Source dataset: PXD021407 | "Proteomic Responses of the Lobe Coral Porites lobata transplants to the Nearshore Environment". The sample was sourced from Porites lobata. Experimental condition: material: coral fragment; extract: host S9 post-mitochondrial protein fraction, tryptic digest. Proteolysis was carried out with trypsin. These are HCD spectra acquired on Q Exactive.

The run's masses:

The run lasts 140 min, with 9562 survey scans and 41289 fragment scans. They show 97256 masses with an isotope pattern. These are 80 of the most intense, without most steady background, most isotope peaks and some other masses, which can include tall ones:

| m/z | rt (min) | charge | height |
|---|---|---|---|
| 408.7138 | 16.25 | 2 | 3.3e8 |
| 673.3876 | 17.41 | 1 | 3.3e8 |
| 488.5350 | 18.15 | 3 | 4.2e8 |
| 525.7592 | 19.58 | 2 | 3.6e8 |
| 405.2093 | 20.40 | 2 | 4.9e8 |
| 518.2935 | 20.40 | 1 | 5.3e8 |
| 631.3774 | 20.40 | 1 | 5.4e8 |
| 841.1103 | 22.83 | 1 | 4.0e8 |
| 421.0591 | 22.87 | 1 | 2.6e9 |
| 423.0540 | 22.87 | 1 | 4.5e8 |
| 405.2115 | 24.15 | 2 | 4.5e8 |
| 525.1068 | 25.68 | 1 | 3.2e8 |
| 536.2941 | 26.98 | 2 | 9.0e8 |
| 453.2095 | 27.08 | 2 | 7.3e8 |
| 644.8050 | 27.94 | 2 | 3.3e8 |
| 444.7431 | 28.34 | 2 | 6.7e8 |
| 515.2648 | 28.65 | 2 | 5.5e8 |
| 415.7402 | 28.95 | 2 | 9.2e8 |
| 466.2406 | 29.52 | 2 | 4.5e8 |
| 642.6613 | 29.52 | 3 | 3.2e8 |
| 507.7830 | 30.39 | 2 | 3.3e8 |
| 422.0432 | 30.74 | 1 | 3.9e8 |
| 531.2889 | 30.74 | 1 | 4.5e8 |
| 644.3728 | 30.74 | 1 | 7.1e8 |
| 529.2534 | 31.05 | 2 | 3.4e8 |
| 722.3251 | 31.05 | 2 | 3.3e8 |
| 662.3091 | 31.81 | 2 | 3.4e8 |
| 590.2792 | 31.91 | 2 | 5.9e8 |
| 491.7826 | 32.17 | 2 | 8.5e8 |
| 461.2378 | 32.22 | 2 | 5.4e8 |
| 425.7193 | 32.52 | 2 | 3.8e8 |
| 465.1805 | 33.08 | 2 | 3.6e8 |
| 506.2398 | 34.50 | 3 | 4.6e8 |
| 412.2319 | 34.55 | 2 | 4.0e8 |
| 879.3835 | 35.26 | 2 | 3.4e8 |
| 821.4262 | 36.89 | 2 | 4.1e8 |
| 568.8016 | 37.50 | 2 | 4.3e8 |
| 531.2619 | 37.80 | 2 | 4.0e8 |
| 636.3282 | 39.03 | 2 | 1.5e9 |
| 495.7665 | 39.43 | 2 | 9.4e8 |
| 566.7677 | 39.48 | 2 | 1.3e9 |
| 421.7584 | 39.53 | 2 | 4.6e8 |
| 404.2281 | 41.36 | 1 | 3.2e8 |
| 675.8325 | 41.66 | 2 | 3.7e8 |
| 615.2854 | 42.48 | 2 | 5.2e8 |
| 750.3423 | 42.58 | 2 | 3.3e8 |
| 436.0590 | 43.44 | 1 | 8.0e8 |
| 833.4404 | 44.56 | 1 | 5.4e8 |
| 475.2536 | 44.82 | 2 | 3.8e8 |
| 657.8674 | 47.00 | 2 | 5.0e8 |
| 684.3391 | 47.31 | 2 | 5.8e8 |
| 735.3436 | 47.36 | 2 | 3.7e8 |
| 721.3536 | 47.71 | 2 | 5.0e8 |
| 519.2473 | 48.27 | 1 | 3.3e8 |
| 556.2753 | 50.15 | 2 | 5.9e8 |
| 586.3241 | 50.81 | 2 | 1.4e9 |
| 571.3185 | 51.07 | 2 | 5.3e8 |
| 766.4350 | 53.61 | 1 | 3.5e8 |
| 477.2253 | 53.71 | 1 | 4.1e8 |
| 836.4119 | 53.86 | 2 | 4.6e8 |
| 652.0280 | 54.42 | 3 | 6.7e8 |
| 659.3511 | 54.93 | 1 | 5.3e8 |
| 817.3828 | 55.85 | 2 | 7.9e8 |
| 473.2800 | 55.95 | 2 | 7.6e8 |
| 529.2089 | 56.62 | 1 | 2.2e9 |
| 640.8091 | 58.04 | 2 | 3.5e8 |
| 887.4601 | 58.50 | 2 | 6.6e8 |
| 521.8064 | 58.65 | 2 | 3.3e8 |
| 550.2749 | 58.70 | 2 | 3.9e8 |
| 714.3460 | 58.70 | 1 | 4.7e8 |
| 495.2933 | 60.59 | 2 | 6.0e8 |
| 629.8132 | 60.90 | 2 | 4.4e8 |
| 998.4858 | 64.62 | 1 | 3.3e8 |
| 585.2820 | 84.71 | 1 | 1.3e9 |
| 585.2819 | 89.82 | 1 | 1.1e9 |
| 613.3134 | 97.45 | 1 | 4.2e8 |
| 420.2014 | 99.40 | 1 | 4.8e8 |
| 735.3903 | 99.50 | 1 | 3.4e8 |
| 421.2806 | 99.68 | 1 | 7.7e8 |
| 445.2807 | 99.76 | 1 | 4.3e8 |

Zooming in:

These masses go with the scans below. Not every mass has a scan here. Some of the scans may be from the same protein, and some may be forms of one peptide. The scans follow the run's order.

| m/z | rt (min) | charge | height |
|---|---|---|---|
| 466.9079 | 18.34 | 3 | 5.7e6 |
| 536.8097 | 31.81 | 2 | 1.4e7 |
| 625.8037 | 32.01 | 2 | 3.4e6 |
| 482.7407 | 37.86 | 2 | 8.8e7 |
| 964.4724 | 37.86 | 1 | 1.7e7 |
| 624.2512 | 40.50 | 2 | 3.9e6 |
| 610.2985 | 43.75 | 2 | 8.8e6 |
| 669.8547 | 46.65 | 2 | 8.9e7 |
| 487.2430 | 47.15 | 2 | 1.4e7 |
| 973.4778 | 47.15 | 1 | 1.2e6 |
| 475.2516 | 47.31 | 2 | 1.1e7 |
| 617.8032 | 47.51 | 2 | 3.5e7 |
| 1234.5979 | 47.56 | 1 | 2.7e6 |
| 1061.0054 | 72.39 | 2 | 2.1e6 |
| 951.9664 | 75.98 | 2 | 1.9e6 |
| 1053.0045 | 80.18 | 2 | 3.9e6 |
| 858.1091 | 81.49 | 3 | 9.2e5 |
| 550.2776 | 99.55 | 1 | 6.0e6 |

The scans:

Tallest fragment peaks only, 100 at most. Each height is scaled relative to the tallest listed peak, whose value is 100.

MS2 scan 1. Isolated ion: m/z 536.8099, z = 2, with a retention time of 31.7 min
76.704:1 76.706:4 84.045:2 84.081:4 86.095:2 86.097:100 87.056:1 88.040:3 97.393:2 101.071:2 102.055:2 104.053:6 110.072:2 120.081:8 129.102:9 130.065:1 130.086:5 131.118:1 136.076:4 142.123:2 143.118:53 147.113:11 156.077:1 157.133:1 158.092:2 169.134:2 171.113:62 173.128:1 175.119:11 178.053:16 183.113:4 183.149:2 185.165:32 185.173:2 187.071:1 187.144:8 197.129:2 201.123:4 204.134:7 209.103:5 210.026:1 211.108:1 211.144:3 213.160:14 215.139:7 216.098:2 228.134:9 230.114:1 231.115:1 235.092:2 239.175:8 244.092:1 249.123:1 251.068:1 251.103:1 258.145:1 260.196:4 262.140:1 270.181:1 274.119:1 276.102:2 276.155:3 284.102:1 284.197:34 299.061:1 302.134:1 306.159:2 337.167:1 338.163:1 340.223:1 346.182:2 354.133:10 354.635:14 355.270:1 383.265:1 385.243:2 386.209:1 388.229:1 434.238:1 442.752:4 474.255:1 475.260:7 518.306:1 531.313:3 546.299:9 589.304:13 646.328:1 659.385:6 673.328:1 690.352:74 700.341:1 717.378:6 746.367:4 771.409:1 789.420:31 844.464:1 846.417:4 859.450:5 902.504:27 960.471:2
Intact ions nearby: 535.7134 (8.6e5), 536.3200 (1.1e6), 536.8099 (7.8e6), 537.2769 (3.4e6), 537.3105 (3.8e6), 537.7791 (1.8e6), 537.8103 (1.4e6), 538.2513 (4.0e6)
Ranking:
* AVLVTNSNVR, very high
Source protein: Galactokinase (PLOB_00005514, A0ABN8QF69)
Annotated peaks: y1 at 175.119; y3 at 388.229; y4 at 475.260; y5 at 589.304; y6 at 690.352; y7 at 789.420; y8 at 902.504; b2 at 171.113; b3 at 284.197; b4 at 383.265; y1-NH3 at 158.092; y6-NH3 at 673.328; y6-NH3^2 at 337.167; y7-H2O at 771.409; y7-H2O^2 at 386.209; y8-H2O^2 at 442.752; a2 at 143.118; a4 at 355.270; internal VT-CO at 173.128; internal VT-H2O at 183.113; internal VL-CO at 185.165; internal VT at 201.123; internal VL at 213.160; internal TN at 216.098; Imm-L/I at 86.097; Imm-N at 87.056

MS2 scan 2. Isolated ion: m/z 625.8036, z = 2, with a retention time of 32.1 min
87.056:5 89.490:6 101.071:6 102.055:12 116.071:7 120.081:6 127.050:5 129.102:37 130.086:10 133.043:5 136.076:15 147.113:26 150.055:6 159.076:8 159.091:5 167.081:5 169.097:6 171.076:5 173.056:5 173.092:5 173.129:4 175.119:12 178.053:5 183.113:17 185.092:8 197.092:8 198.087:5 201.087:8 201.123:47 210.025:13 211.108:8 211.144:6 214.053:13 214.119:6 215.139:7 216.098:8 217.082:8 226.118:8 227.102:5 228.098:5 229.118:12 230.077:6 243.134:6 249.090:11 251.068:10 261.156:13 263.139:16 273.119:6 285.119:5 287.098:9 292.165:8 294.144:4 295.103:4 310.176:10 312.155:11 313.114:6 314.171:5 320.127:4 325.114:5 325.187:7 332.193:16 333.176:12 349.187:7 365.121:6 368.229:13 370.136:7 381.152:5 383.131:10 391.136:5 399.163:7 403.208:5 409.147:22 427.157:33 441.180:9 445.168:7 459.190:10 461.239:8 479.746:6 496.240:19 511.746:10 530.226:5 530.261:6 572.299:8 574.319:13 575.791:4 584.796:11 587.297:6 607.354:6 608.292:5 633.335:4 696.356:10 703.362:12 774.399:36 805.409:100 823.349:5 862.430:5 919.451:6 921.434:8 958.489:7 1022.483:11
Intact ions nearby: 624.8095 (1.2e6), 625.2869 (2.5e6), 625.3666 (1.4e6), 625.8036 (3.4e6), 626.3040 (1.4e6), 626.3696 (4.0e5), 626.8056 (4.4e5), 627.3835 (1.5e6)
Ranking:
* EVTM[Oxidation]AELEANK, very high
Source protein: Galactokinase (PLOB_00005514, A0ABN8QF69)
Annotated peaks: y1 at 147.113; y2 at 261.156; y3 at 332.193; y4 at 461.239; y5 at 574.319; y6 at 703.362; y7 at 774.399; y8 at 921.434; y9 at 1022.483; y9^2 at 511.746; b2 at 229.118; y1-H2O at 129.102; y1-NH3 at 130.086; y9-CH4SO at 958.489; y9-CH4SO^2 at 479.746; b2-H2O at 211.108; b3-H2O at 312.155; b4-H2O at 459.190; b5-H2O at 530.226; a1 at 102.055; a2 at 201.123; internal AEL at 314.171; internal TM[Oxidation]A at 320.127; Imm-N at 87.056

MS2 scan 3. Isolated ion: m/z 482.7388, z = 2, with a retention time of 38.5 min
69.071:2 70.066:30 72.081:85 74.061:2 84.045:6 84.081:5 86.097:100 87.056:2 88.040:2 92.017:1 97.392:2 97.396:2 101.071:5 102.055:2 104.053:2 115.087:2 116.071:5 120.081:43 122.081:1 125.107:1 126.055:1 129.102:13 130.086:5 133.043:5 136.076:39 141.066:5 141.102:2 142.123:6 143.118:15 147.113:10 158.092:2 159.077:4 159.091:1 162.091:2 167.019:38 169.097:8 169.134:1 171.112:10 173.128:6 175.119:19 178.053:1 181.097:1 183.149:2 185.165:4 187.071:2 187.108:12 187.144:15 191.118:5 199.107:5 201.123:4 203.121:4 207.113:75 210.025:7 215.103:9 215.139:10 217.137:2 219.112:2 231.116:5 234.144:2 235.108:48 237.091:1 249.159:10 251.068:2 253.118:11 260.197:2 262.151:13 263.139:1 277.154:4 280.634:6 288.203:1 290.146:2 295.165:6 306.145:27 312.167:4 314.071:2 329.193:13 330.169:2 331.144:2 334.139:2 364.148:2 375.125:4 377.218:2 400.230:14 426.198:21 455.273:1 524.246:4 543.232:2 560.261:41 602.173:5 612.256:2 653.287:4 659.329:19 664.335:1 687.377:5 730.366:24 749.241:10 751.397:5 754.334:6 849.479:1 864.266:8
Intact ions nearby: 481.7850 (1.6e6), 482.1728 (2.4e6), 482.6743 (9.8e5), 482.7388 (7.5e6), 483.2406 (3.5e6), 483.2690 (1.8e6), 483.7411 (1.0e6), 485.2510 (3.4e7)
Ranking:
* SFAVC[Carbamidomethyl]APGR, very high
Source protein: Galactokinase (PLOB_00005514, A0ABN8QF69)
Annotated peaks: y1 at 175.119; y3 at 329.193; y4 at 400.230; y5 at 560.261; y5^2 at 280.634; y6 at 659.329; y6^2 at 330.169; y7 at 730.366; b2 at 235.108; b3 at 306.145; y1-NH3 at 158.092; y3-NH3 at 312.167; y5-NH3 at 543.232; a2 at 207.113; internal AP-CO at 141.102; internal AV-CO at 143.118; internal AP at 169.097; internal AV at 171.112; internal FA-CO at 191.118; internal FA at 219.112; internal AVC[Carbamidomethyl] at 331.144; Imm-P at 70.066; Imm-V at 72.081; Imm-F at 120.081; Imm-C(cam) at 133.043

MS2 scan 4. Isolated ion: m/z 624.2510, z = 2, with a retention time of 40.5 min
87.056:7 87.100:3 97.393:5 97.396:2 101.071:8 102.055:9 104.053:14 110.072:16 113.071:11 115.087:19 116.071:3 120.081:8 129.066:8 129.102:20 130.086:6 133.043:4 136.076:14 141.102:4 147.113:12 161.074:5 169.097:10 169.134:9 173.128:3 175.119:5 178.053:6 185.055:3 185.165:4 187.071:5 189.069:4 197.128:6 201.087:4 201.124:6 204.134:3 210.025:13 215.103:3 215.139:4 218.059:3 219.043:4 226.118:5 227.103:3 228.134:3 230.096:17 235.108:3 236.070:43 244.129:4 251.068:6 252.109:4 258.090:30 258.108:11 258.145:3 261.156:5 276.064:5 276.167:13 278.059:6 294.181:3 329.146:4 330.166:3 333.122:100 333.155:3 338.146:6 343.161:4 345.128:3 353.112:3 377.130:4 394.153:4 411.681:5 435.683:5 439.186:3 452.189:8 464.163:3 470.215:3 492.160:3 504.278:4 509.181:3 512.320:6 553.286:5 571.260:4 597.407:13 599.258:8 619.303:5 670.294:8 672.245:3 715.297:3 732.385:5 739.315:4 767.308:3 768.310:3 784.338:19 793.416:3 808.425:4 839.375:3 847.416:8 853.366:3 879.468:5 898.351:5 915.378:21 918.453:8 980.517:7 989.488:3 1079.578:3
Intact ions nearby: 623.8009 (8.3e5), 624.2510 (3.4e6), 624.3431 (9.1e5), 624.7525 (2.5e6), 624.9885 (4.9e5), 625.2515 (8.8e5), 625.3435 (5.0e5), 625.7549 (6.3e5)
Ranking:
* AEHNFANMPC[Carbamidomethyl]G, very high
Source protein: Galactokinase (PLOB_00005514, A0ABN8QF69)
Annotated peaks: y2 at 236.070; y3 at 333.122; y4 at 464.163; b2 at 201.087; b3 at 338.146; b4 at 452.189; b5 at 599.258; b6 at 670.294; b7 at 784.338; b8 at 915.378; y2-H2O at 218.059; b7-NH3 at 767.308; b8-NH3 at 898.351; a5 at 571.260; internal NFA at 333.155; internal HNFA at 470.215; Imm-N at 87.056; Imm-E at 102.055; Imm-M at 104.053; Imm-H at 110.072; Imm-F at 120.081; Imm-C(cam) at 133.043

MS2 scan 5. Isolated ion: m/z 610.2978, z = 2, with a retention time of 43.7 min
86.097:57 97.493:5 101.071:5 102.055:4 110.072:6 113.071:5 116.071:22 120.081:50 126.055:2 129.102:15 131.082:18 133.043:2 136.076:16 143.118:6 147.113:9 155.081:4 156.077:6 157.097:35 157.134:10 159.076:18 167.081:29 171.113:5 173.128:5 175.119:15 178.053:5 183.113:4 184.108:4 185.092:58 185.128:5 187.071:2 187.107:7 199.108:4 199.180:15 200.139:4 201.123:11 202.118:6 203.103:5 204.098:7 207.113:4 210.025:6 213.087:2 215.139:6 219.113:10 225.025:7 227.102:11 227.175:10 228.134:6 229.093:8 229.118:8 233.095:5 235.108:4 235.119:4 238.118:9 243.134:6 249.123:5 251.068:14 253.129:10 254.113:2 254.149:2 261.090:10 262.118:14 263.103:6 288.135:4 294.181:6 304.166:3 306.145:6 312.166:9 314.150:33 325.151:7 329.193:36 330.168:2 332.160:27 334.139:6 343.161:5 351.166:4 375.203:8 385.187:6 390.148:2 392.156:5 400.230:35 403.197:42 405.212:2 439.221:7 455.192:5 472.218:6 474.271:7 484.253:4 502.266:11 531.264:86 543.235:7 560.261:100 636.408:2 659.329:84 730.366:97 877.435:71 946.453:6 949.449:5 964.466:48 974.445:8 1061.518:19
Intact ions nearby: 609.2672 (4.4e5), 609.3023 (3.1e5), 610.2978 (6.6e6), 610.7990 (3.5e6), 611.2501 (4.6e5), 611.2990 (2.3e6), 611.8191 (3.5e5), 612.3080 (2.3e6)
Against scan 3, the neutral mass is about 255.12 Da heavier. Recurring here: scan 3's y1, y3, y4, y5, y6, y6^2 and y7.
Ranking:
* ASPSFAVC[Carbamidomethyl]APGR, very high
Source protein: Galactokinase (PLOB_00005514, A0ABN8QF69)
Annotated peaks: y1 at 175.119; y3 at 329.193; y4 at 400.230; y5 at 560.261; y6 at 659.329; y6^2 at 330.168; y7 at 730.366; y8 at 877.435; y8^2 at 439.221; y9 at 964.466; y10 at 1061.518; y10^2 at 531.264; b2 at 159.076; b4 at 343.161; y3-NH3 at 312.166; y5-NH3 at 543.235; y9-H2O at 946.453; b3-H2O at 238.118; b4-H2O at 325.151; b5-H2O at 472.218; a2 at 131.082; a3 at 228.134; internal AV-CO at 143.118; internal PG at 155.081; internal SP-CO at 157.097; internal SP-H2O at 167.081; internal AV at 171.113; internal SP at 185.092; internal SF-CO at 207.113; internal FA at 219.113; internal SF at 235.108; internal SFA-H2O at 288.135; internal SFA at 306.145; internal PSF-H2O at 314.150; internal PSF at 332.160; internal PSFA at 403.197; internal SFAV at 405.212; internal PSFAV at 502.266; Imm-F at 120.081; Imm-C(cam) at 133.043

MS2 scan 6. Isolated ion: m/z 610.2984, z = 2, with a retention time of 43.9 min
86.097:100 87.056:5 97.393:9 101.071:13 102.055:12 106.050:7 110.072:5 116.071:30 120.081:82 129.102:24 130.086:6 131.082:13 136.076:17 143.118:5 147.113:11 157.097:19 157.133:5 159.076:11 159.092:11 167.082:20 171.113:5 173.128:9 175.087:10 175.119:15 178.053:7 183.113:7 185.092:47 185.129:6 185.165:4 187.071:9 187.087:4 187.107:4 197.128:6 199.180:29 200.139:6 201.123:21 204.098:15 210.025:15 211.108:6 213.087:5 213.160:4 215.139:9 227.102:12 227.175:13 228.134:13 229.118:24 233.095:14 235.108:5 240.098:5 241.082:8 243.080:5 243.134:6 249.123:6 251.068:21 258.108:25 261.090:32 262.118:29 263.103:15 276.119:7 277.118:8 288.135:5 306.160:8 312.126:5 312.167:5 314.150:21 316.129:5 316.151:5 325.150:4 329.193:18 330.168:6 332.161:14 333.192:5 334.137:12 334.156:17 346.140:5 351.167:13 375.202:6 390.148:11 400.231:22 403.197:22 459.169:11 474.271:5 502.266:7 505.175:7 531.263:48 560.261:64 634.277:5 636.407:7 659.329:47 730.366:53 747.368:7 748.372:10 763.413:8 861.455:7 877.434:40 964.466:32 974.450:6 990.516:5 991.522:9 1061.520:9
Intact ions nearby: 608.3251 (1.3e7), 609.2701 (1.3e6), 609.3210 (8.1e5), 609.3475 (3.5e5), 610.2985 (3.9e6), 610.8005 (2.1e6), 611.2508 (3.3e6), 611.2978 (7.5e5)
Same precursor as scan 5 and at about the same time. Recurring here: that scan's y5, y6, y6^2, y7, y8, y9, y10 and y10^2.
Ranking:
* ASPSFAVC[Carbamidomethyl]APGR, very high
Source protein: Galactokinase (PLOB_00005514, A0ABN8QF69)
Annotated peaks: y1 at 175.119; y3 at 329.193; y4 at 400.231; y5 at 560.261; y6 at 659.329; y6^2 at 330.168; y7 at 730.366; y8 at 877.434; y9 at 964.466; y10 at 1061.520; y10^2 at 531.263; b2 at 159.076; y3-NH3 at 312.167; b4-H2O at 325.150; a2 at 131.082; a3 at 228.134; internal PSF-H2O at 314.150; internal PSF at 332.161; internal PSFA at 403.197; internal PSFAV at 502.266; Imm-F at 120.081

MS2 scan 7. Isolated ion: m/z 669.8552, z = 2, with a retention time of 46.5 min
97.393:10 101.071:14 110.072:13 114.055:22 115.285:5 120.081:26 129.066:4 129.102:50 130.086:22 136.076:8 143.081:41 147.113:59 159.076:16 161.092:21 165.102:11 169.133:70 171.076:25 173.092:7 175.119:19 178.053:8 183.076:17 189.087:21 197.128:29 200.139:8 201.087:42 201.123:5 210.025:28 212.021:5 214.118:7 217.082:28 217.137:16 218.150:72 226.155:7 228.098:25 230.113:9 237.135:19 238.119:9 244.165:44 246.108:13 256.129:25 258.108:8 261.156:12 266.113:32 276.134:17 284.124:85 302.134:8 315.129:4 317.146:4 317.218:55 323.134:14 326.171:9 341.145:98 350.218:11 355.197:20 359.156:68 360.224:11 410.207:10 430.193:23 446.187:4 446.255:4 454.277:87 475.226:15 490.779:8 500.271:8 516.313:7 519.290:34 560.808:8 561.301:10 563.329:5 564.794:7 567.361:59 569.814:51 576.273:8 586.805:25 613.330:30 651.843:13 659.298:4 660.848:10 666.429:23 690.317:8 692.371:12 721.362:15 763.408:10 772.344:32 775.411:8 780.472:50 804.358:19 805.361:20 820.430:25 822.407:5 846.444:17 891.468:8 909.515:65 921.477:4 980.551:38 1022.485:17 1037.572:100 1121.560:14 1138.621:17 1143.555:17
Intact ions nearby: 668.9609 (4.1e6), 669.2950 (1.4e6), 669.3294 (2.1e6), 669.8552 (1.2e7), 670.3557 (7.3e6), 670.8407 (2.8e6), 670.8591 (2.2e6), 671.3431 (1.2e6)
Ranking:
* [Acetyl]-ASTGAENVLHVAK, very high
Source protein: Galactokinase (PLOB_00005514, A0ABN8QF69)
Annotated peaks: y1 at 147.113; y2 at 218.150; y3 at 317.218; y4 at 454.277; y5 at 567.361; y6 at 666.429; y7 at 780.472; y8 at 909.515; y9 at 980.551; y9^2 at 490.779; y10 at 1037.572; y10^2 at 519.290; y11 at 1138.621; y11^2 at 569.814; y12^2 at 613.330; b1 at 114.055; b2 at 201.087; b3 at 302.134; b4 at 359.156; b5 at 430.193; b8 at 772.344; b10 at 1022.485; b11 at 1121.560; y1-H2O at 129.102; y1-NH3 at 130.086; y2-H2O at 200.139; y2-NH3 at 201.123; y8-H2O^2 at 446.255; y11-H2O^2 at 560.808; y11-NH3^2 at 561.301; b2-H2O at 183.076; b3-H2O at 284.124; b4-H2O at 341.145; a2 at 173.092; prec-H2O^2 at 660.848; internal GA-CO at 101.071; internal GA at 129.066; internal TG at 159.076; internal ST-CO at 161.092; internal ST-H2O at 171.076; internal ST at 189.087; internal NV at 214.118; internal STG-H2O at 228.098; internal TGA at 230.113; internal HV at 237.135; internal STG at 246.108; internal GAE at 258.108; internal AEN at 315.129; internal STGA at 317.146; internal VLH at 350.218; Imm-H at 110.072

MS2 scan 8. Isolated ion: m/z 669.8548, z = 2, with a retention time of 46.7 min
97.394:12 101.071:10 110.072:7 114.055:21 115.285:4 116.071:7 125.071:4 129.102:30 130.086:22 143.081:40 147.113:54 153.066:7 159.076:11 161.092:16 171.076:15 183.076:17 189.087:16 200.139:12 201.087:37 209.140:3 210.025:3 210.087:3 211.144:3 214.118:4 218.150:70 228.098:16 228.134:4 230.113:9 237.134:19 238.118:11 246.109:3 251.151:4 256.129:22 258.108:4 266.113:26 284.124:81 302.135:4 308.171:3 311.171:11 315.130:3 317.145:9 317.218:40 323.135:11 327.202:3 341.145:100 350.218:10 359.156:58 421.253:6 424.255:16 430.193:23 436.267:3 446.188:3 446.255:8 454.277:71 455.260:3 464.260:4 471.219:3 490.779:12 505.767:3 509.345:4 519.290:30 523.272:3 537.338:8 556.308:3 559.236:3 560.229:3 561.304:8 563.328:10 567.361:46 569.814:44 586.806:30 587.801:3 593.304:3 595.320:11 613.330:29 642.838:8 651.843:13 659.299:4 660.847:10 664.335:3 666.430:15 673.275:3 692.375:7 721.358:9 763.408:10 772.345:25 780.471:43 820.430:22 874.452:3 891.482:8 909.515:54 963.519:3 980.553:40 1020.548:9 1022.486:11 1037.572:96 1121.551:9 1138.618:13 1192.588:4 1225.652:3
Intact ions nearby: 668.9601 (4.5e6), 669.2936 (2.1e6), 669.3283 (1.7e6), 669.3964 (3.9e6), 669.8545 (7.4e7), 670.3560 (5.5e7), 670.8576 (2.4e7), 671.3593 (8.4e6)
Same precursor as scan 7 and at about the same time. Recurring here: scan 7's y8, y9, y9^2, y10, y10^2, y11, y11^2 and y12^2.
Ranking:
* [Acetyl]-ASTGAENVLHVAK, very high
Source protein: Galactokinase (PLOB_00005514, A0ABN8QF69)
Annotated peaks: y1 at 147.113; y2 at 218.150; y3 at 317.218; y4 at 454.277; y5 at 567.361; y6 at 666.430; y7 at 780.471; y8 at 909.515; y8^2 at 455.260; y9 at 980.553; y9^2 at 490.779; y10 at 1037.572; y10^2 at 519.290; y11 at 1138.618; y11^2 at 569.814; y12 at 1225.652; y12^2 at 613.330; b1 at 114.055; b2 at 201.087; b3 at 302.135; b4 at 359.156; b5 at 430.193; b6 at 559.236; b7 at 673.275; b8 at 772.345; b10 at 1022.486; b11 at 1121.551; b12 at 1192.588; y1-H2O at 129.102; y1-NH3 at 130.086; y2-H2O at 200.139; y4-H2O at 436.267; y8-H2O^2 at 446.255; y9-NH3 at 963.519; y10-NH3 at 1020.548; y11-NH3^2 at 561.304; b2-H2O at 183.076; b3-H2O at 284.124; b4-H2O at 341.145; b12-H2O^2 at 587.801; prec-H2O^2 at 660.847; internal TG at 159.076; internal ST-CO at 161.092; internal ST-H2O at 171.076; internal ST at 189.087; internal HV-CO at 209.140; internal NV at 214.118; internal STG-H2O at 228.098; internal TGA at 230.113; internal HV at 237.134; internal STG at 246.109; internal LH at 251.151; internal GAE at 258.108; internal HVA at 308.171; internal AEN at 315.130; internal STGA at 317.145; internal NVL at 327.202; internal VLH at 350.218; internal LHVA at 421.253; internal NVLH at 464.260; Imm-H at 110.072

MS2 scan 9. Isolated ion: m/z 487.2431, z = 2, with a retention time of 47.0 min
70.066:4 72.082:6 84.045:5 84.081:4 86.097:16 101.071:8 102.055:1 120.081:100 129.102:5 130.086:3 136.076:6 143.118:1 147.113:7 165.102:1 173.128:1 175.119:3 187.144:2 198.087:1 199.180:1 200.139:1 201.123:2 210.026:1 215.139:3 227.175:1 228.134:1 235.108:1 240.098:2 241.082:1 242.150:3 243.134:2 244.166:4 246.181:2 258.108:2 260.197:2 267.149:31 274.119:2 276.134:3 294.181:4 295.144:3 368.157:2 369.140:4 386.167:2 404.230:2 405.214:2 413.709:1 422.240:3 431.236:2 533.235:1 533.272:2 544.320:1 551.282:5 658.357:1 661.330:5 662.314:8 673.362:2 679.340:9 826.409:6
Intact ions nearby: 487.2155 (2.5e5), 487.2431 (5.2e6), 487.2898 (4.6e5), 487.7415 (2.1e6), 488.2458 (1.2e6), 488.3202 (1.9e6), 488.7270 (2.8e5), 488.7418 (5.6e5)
Ranking:
* FFQEQFK, very high
Source protein: Galactokinase (PLOB_00005514, A0ABN8QF69)
Annotated peaks: y1 at 147.113; y2 at 294.181; y3 at 422.240; y4 at 551.282; y5 at 679.340; y6 at 826.409; y6^2 at 413.709; b2 at 295.144; y1-H2O at 129.102; y1-NH3 at 130.086; y3-H2O at 404.230; y3-NH3 at 405.214; y4-H2O at 533.272; y5-H2O at 661.330; y5-NH3 at 662.314; a2 at 267.149; internal QE-H2O at 240.098; internal QE at 258.108; internal FQ at 276.134; internal QEQ-H2O at 368.157; internal QEQ at 386.167; internal FQEQ at 533.235; Imm-E-H2O at 84.045; Imm-K-NH3 at 84.081; Imm-Q at 101.071; Imm-E at 102.055; Imm-F at 120.081

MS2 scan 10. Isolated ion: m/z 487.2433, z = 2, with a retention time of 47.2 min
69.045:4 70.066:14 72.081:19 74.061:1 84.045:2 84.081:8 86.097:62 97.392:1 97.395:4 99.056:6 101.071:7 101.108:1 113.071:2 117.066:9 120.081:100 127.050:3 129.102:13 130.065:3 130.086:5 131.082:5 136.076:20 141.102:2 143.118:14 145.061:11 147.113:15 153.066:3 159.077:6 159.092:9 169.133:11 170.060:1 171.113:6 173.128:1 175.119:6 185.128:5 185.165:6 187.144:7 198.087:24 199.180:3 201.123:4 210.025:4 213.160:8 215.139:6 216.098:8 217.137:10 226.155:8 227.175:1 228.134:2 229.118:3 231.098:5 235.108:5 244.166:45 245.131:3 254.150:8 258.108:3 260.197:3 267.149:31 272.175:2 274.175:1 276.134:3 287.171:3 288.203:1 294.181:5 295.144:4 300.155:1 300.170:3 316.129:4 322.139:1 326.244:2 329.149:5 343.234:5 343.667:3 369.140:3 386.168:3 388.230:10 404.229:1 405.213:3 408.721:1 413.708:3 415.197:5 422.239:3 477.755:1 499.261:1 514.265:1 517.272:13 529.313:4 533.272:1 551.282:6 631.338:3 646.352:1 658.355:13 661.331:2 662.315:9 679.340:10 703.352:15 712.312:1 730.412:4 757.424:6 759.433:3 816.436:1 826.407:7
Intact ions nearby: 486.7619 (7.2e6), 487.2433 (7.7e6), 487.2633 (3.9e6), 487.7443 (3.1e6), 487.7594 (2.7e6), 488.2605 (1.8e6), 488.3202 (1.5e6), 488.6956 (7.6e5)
The same precursor as scan 9 and at about the same time. The peaks in common include scan 9's b2, y1, y2, y3, y4, y5, y6 and y6^2.
Ranking:
* FFQEQFK, very high
Source protein: Galactokinase (PLOB_00005514, A0ABN8QF69)
Annotated peaks: y1 at 147.113; y2 at 294.181; y3 at 422.239; y4 at 551.282; y5 at 679.340; y6 at 826.407; y6^2 at 413.708; b2 at 295.144; y1-H2O at 129.102; y1-NH3 at 130.086; y3-H2O at 404.229; y3-NH3 at 405.213; y4-H2O at 533.272; y5-H2O at 661.331; y5-NH3 at 662.315; a2 at 267.149; internal QEQ at 386.168; Imm-E-H2O at 84.045; Imm-K-NH3 at 84.081; Imm-Q at 101.071; Imm-K at 101.108; Imm-F at 120.081

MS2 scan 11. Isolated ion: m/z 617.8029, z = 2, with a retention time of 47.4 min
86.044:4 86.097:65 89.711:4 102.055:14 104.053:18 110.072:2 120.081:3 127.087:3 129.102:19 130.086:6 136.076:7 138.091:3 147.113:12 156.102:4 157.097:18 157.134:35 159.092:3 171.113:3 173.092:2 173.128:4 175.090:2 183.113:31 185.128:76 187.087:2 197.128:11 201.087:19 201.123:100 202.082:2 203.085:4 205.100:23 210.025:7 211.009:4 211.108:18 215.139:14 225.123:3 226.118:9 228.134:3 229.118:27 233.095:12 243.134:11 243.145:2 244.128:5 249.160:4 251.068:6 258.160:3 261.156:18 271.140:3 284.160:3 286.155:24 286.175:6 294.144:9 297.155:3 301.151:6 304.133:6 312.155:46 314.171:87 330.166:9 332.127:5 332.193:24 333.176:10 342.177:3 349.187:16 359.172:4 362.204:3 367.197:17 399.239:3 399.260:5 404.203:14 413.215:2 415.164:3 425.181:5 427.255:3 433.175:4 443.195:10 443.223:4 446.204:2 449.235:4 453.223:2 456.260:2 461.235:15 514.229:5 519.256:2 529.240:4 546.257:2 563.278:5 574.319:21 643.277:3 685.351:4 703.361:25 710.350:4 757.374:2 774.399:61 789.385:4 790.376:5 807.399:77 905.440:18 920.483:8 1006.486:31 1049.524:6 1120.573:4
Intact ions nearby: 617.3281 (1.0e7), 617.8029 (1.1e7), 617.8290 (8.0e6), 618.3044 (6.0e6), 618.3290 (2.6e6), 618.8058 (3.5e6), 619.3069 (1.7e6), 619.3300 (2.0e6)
Against scan 2, the neutral mass is about 16.00 Da lighter. Shared peaks include scan 2's b2, y1, y2, y3, y4, y5, y6 and y7. Shifted by that mass: scan 2's y8 to 905.440, y9 to 1006.486.
Ranking:
* EVTMAELEANK, very high
Source protein: Galactokinase (PLOB_00005514, A0ABN8QF69)
Annotated peaks: y1 at 147.113; y2 at 261.156; y3 at 332.193; y4 at 461.235; y5 at 574.319; y6 at 703.361; y7 at 774.399; y8 at 905.440; y8^2 at 453.223; y9 at 1006.486; b2 at 229.118; b3 at 330.166; y1-H2O at 129.102; y1-NH3 at 130.086; y2-H2O at 243.145; y2-NH3 at 244.128; y4-H2O at 443.223; y6-H2O at 685.351; y7-NH3 at 757.374; b2-H2O at 211.108; b3-H2O at 312.155; b4-H2O at 443.195; b5-H2O at 514.229; b6-H2O at 643.277; a1 at 102.055; a2 at 201.123; internal AE-CO at 173.092; internal MA-CO at 175.090; internal AE at 201.087; internal MA at 203.085; internal TM-CO at 205.100; internal EL-CO at 215.139; internal EL-H2O at 225.123; internal TM at 233.095; internal EL at 243.134; internal TMA at 304.133; internal MAE at 332.127; internal TMAE at 433.175; Imm-L/I at 86.097; Imm-M at 104.053
Apparently also in the isolation window: IAEIPFNSTNK/2 at m/z 617.33, with b2 at 185.128; b3 at 314.171; y3 at 362.204; b4 at 427.255; y4 at 449.235; y5 at 563.278; y6 at 710.350; y7 at 807.399; y8 at 920.483; y9 at 1049.524

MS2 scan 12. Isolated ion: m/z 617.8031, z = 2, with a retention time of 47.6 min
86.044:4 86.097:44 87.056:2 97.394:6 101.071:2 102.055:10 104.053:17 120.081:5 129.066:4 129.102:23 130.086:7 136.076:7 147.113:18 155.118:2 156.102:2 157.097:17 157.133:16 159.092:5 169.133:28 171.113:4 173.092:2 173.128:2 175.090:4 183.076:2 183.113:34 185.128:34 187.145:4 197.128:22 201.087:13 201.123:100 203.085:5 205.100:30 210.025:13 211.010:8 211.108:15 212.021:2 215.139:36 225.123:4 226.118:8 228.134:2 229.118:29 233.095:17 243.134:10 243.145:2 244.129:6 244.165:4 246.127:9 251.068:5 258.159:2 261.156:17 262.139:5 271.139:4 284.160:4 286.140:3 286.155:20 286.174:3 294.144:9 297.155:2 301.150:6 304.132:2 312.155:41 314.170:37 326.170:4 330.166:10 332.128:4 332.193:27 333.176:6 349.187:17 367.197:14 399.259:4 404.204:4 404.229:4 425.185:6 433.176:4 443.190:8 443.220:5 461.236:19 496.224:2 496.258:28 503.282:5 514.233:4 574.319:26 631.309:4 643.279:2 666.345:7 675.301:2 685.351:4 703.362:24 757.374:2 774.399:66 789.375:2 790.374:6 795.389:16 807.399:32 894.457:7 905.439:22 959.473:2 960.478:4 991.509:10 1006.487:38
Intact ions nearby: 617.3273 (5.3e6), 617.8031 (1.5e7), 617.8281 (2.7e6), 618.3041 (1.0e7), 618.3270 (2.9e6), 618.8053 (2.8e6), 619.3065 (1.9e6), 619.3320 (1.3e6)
The same precursor as scan 11 and at about the same time. Recurring here: scan 11's y2, y3, y4, y5, y6, y7, y8 and y9.
Ranking:
* EVTMAELEANK, very high
Source protein: Galactokinase (PLOB_00005514, A0ABN8QF69)
Annotated peaks: y1 at 147.113; y2 at 261.156; y3 at 332.193; y4 at 461.236; y5 at 574.319; y6 at 703.362; y7 at 774.399; y8 at 905.439; y9 at 1006.487; b2 at 229.118; b3 at 330.166; y1-H2O at 129.102; y1-NH3 at 130.086; y2-H2O at 243.145; y2-NH3 at 244.129; y4-H2O at 443.220; y6-H2O at 685.351; y7-NH3 at 757.374; b2-H2O at 211.108; b3-H2O at 312.155; b5-H2O at 514.233; b6-H2O at 643.279; a1 at 102.055; a2 at 201.123; internal AE-CO at 173.092; internal MA-CO at 175.090; internal AE-H2O at 183.076; internal AE at 201.087; internal MA at 203.085; internal TM-CO at 205.100; internal TM at 233.095; internal TMA at 304.132; internal AEL at 314.170; internal MAE at 332.128; internal TMAE at 433.176; Imm-L/I at 86.097; Imm-N at 87.056; Imm-M at 104.053
Apparently also in the isolation window: EIPVEYAAVDK/2 at m/z 617.32, with b2 at 243.134; y2 at 262.139; y5 at 503.282; y6 at 666.345; y7 at 795.389; y8 at 894.457; y9 at 991.509

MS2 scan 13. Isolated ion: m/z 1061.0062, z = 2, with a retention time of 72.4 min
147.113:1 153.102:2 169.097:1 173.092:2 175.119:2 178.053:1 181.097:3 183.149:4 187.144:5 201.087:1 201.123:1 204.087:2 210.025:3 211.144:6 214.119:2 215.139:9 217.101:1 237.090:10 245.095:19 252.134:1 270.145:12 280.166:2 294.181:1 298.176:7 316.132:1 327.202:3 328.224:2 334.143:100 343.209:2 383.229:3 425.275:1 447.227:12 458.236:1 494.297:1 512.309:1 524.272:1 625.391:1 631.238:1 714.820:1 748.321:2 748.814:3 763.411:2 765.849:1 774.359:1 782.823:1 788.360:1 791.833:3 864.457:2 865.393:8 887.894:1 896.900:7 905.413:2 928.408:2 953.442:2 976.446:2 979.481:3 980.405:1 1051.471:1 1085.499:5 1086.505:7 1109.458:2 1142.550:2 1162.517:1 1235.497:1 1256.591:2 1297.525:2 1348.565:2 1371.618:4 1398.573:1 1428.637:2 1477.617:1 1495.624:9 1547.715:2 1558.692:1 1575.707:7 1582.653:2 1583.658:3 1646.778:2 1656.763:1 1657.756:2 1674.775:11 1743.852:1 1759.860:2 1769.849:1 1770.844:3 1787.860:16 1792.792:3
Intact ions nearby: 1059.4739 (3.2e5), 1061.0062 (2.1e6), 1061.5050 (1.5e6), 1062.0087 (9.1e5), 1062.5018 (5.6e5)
Ranking:
* VNLIGEHTDYNDGFVLPM[Oxidation]A, high
Source protein: Galactokinase (PLOB_00005514, A0ABN8QF69)
Annotated peaks: y2 at 237.090; y3 at 334.143; y4 at 447.227; b2 at 214.119; b3 at 327.202; b7 at 763.411; b8 at 864.457; b9 at 979.481; b10 at 1142.550; b11 at 1256.591; b12 at 1371.618; b13 at 1428.637; b13^2 at 714.820; b14 at 1575.707; b14^2 at 788.360; b15 at 1674.775; b16 at 1787.860; y2-CH4SO at 173.092; y3-CH4SO at 270.145; y3-H2O at 316.132; y4-CH4SO at 383.229; b14-NH3 at 1558.692; b15-H2O at 1656.763; b15-NH3 at 1657.756; b16-H2O at 1769.849; b16-NH3 at 1770.844; a14 at 1547.715; a15 at 1646.778; a16 at 1759.860; internal LP-CO at 183.149; internal LP at 211.144; internal PM[Oxidation]-CO at 217.101; internal PM[Oxidation] at 245.095

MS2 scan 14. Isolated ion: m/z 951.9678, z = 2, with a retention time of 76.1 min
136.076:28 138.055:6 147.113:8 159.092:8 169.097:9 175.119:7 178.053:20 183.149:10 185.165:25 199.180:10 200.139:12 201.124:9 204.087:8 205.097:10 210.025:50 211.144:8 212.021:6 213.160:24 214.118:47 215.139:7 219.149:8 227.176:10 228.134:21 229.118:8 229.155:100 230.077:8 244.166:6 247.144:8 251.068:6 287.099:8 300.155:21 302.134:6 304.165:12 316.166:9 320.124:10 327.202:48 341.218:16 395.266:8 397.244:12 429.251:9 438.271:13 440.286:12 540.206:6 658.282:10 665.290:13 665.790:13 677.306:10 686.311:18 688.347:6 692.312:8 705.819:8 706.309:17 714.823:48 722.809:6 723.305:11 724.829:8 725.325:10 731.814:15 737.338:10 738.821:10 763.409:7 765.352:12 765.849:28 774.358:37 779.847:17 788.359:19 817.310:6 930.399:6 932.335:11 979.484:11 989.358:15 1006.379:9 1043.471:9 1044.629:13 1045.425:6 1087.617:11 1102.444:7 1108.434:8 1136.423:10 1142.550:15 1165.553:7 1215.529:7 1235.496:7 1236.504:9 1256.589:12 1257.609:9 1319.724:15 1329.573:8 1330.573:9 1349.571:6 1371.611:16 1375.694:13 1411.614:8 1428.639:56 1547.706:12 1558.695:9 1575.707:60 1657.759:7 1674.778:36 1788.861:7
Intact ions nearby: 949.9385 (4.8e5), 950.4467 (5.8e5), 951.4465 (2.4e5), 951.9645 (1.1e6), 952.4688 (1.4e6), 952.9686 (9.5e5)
Against scan 13, this peptide measures about 218.08 Da lighter. Recurring here: scan 13's b10, b11, b12, b13, b13^2, b14, b14^2 and b15. Moved by the same mass: that scan's y4 to 229.155 (y2 here).
Ranking:
* VNLIGEHTDYNDGFVLP, very high
Source protein: Galactokinase (PLOB_00005514, A0ABN8QF69)
Annotated peaks: y2 at 229.155; b2 at 214.118; b3 at 327.202; b4 at 440.286; b7 at 763.409; b9 at 979.484; b10 at 1142.550; b11 at 1256.589; b12 at 1371.611; b12^2 at 686.311; b13 at 1428.639; b13^2 at 714.823; b14 at 1575.707; b14^2 at 788.359; b15 at 1674.778; y2-H2O at 211.144; b12-H2O^2 at 677.306; b13-NH3 at 1411.614; b13-H2O^2 at 705.819; b13-NH3^2 at 706.309; b14-NH3^2 at 779.847; b15-NH3 at 1657.759; a14 at 1547.706; internal VL-CO at 185.165; internal LI-CO at 199.180; internal NL-CO at 200.139; internal GF at 205.097; internal VL at 213.160; internal FV-CO at 219.149; internal LI at 227.176; internal NL at 228.134; internal ND at 230.077; internal FV at 247.144; internal NDG at 287.099; internal IGE at 300.155; internal GFV at 304.165; internal DGF at 320.124; internal NLI at 341.218; Imm-Y at 136.076

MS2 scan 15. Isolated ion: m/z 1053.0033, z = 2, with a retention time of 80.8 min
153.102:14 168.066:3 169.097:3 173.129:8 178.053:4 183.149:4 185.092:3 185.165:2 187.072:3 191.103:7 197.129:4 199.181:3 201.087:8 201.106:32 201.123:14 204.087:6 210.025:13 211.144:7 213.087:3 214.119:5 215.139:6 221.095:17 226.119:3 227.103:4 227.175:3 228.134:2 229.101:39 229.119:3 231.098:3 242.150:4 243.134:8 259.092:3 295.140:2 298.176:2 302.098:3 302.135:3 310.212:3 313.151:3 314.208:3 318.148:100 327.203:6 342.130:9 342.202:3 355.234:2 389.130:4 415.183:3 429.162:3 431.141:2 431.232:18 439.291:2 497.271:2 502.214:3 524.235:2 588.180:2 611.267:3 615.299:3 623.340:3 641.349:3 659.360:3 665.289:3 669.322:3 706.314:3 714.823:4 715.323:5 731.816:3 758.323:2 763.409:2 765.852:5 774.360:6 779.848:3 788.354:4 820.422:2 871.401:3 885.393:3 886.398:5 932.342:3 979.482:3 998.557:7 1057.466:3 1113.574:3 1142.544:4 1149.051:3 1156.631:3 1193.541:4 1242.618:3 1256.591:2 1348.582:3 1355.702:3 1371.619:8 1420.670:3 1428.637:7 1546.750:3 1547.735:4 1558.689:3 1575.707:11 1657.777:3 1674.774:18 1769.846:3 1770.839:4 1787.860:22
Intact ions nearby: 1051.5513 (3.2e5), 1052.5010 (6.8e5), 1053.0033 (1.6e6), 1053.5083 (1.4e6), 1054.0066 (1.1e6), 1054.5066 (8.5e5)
Compared with scan 13, the neutral mass is about 16.01 Da lighter. Recurring here: that scan's b11, b12, b13, b13^2, b14, b14^2, b15 and b16. Shifted by that mass: that scan's y4 to 431.232.
Ranking:
* VNLIGEHTDYNDGFVLPMA, very high
Source protein: Galactokinase (PLOB_00005514, A0ABN8QF69)
Annotated peaks: y2 at 221.095; y3 at 318.148; y4 at 431.232; b2 at 214.119; b3 at 327.203; b7 at 763.409; b9 at 979.482; b10 at 1142.544; b11 at 1256.591; b12 at 1371.619; b13 at 1428.637; b13^2 at 714.823; b14 at 1575.707; b14^2 at 788.354; b15 at 1674.774; b16 at 1787.860; y13-NH3^2 at 731.816; b13-NH3^2 at 706.314; b14-NH3 at 1558.689; b14-NH3^2 at 779.848; b16-H2O at 1769.846; b16-NH3 at 1770.839; internal LP-CO at 183.149; internal GE at 187.072; internal LI-CO at 199.181; internal PM-CO at 201.106; internal LP at 211.144; internal LI at 227.175; internal NL at 228.134; internal PM at 229.101; internal VLP at 310.212; b13^2 M+1 at 715.323

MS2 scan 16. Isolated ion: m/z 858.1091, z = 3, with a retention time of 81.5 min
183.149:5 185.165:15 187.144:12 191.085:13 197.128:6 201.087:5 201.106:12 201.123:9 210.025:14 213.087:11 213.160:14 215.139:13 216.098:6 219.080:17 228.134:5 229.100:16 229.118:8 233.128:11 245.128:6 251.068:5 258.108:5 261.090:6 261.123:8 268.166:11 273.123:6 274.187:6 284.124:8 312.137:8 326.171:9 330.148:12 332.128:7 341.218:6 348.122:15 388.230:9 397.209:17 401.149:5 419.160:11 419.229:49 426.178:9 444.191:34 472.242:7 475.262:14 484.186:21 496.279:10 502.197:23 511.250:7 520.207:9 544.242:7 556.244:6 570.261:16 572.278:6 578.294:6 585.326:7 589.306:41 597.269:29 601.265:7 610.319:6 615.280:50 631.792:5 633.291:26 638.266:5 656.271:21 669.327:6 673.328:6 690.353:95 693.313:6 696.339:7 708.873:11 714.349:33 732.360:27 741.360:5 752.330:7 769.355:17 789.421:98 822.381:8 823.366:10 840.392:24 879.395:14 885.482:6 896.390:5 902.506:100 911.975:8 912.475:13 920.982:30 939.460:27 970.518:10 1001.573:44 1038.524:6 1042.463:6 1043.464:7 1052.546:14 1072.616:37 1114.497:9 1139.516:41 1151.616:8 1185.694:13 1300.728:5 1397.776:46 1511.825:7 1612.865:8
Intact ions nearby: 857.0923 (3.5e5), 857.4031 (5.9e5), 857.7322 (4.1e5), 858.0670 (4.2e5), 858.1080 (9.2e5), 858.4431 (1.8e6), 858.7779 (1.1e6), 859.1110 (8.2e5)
Against scan 1, this peptide measures about 1499.70 Da heavier. Shared peaks include that scan's y3, y4, y5, y6, y7 and y8.
Ranking:
* SMEATLVPMTNPDLAVLVTNSNVR, very high
Source protein: Galactokinase (PLOB_00005514, A0ABN8QF69)
Annotated peaks: y2 at 274.187; y3 at 388.230; y4 at 475.262; y5 at 589.306; y6 at 690.353; y7 at 789.421; y8 at 902.506; y9 at 1001.573; y10 at 1072.616; y11 at 1185.694; y12 at 1300.728; y13 at 1397.776; y14 at 1511.825; y15 at 1612.865; y17^2 at 920.982; y18^2 at 970.518; b2 at 219.080; b3 at 348.122; b4 at 419.160; b5 at 520.207; b6 at 633.291; b7 at 732.360; y5-NH3 at 572.278; y6-NH3 at 673.328; y8-NH3 at 885.482; y17-H2O^2 at 911.975; y17-NH3^2 at 912.475; b4-H2O at 401.149; b5-H2O at 502.197; b6-H2O at 615.280; b7-H2O at 714.349; a2 at 191.085; internal LV-CO at 185.165; internal TL-CO at 187.144; internal VP at 197.128; internal EA at 201.087; internal PM-CO at 201.106; internal VT at 201.123; internal PD at 213.087; internal LV at 213.160; internal TL at 215.139; internal TN at 216.098; internal PM at 229.100; internal DL at 229.118; internal ME at 261.090; internal PMT-H2O at 312.137; internal PDL at 326.171; internal PMT at 330.148; internal MEA at 332.128; internal PDLA at 397.209; internal PMTN at 444.191; internal PDLAV at 496.279; internal PMTNPD at 656.271

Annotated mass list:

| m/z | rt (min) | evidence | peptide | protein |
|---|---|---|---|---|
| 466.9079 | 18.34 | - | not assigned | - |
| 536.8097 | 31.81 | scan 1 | AVLVTNSNVR | Galactokinase (A0ABN8QF69) |
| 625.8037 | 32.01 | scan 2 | EVTM[Oxidation]AELEANK | Galactokinase (A0ABN8QF69) |
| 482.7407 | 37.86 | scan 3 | SFAVC[Carbamidomethyl]APGR | Galactokinase (A0ABN8QF69) |
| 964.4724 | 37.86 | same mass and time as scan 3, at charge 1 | SFAVC[Carbamidomethyl]APGR | Galactokinase (A0ABN8QF69) |
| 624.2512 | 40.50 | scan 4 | AEHNFANMPC[Carbamidomethyl]G | Galactokinase (A0ABN8QF69) |
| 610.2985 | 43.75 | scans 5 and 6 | ASPSFAVC[Carbamidomethyl]APGR | Galactokinase (A0ABN8QF69) |
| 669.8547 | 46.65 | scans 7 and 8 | [Acetyl]-ASTGAENVLHVAK | Galactokinase (A0ABN8QF69) |
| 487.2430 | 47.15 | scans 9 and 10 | FFQEQFK | Galactokinase (A0ABN8QF69) |
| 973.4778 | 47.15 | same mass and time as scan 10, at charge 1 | FFQEQFK | Galactokinase (A0ABN8QF69) |
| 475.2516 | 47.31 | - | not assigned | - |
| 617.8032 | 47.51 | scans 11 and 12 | EVTMAELEANK | Galactokinase (A0ABN8QF69) |
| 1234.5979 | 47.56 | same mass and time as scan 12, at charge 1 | EVTMAELEANK | Galactokinase (A0ABN8QF69) |
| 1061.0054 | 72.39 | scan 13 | VNLIGEHTDYNDGFVLPM[Oxidation]A | Galactokinase (A0ABN8QF69) |
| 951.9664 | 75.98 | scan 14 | VNLIGEHTDYNDGFVLP | Galactokinase (A0ABN8QF69) |
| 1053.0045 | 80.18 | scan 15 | VNLIGEHTDYNDGFVLPMA | Galactokinase (A0ABN8QF69) |
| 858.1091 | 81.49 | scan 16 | SMEATLVPMTNPDLAVLVTNSNVR | Galactokinase (A0ABN8QF69) |
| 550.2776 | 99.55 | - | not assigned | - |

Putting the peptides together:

- Scans 1, 2, 3, 4, 5, 6, 7, 8, 9, 10, 11, 12, 13, 14, 15 and 16: 10 peptides of Galactokinase (PLOB_00005514, A0ABN8QF69). These scans cover residues 2-14, 16-53, 170-180, 202-225 and 254-264 of its 389 residues.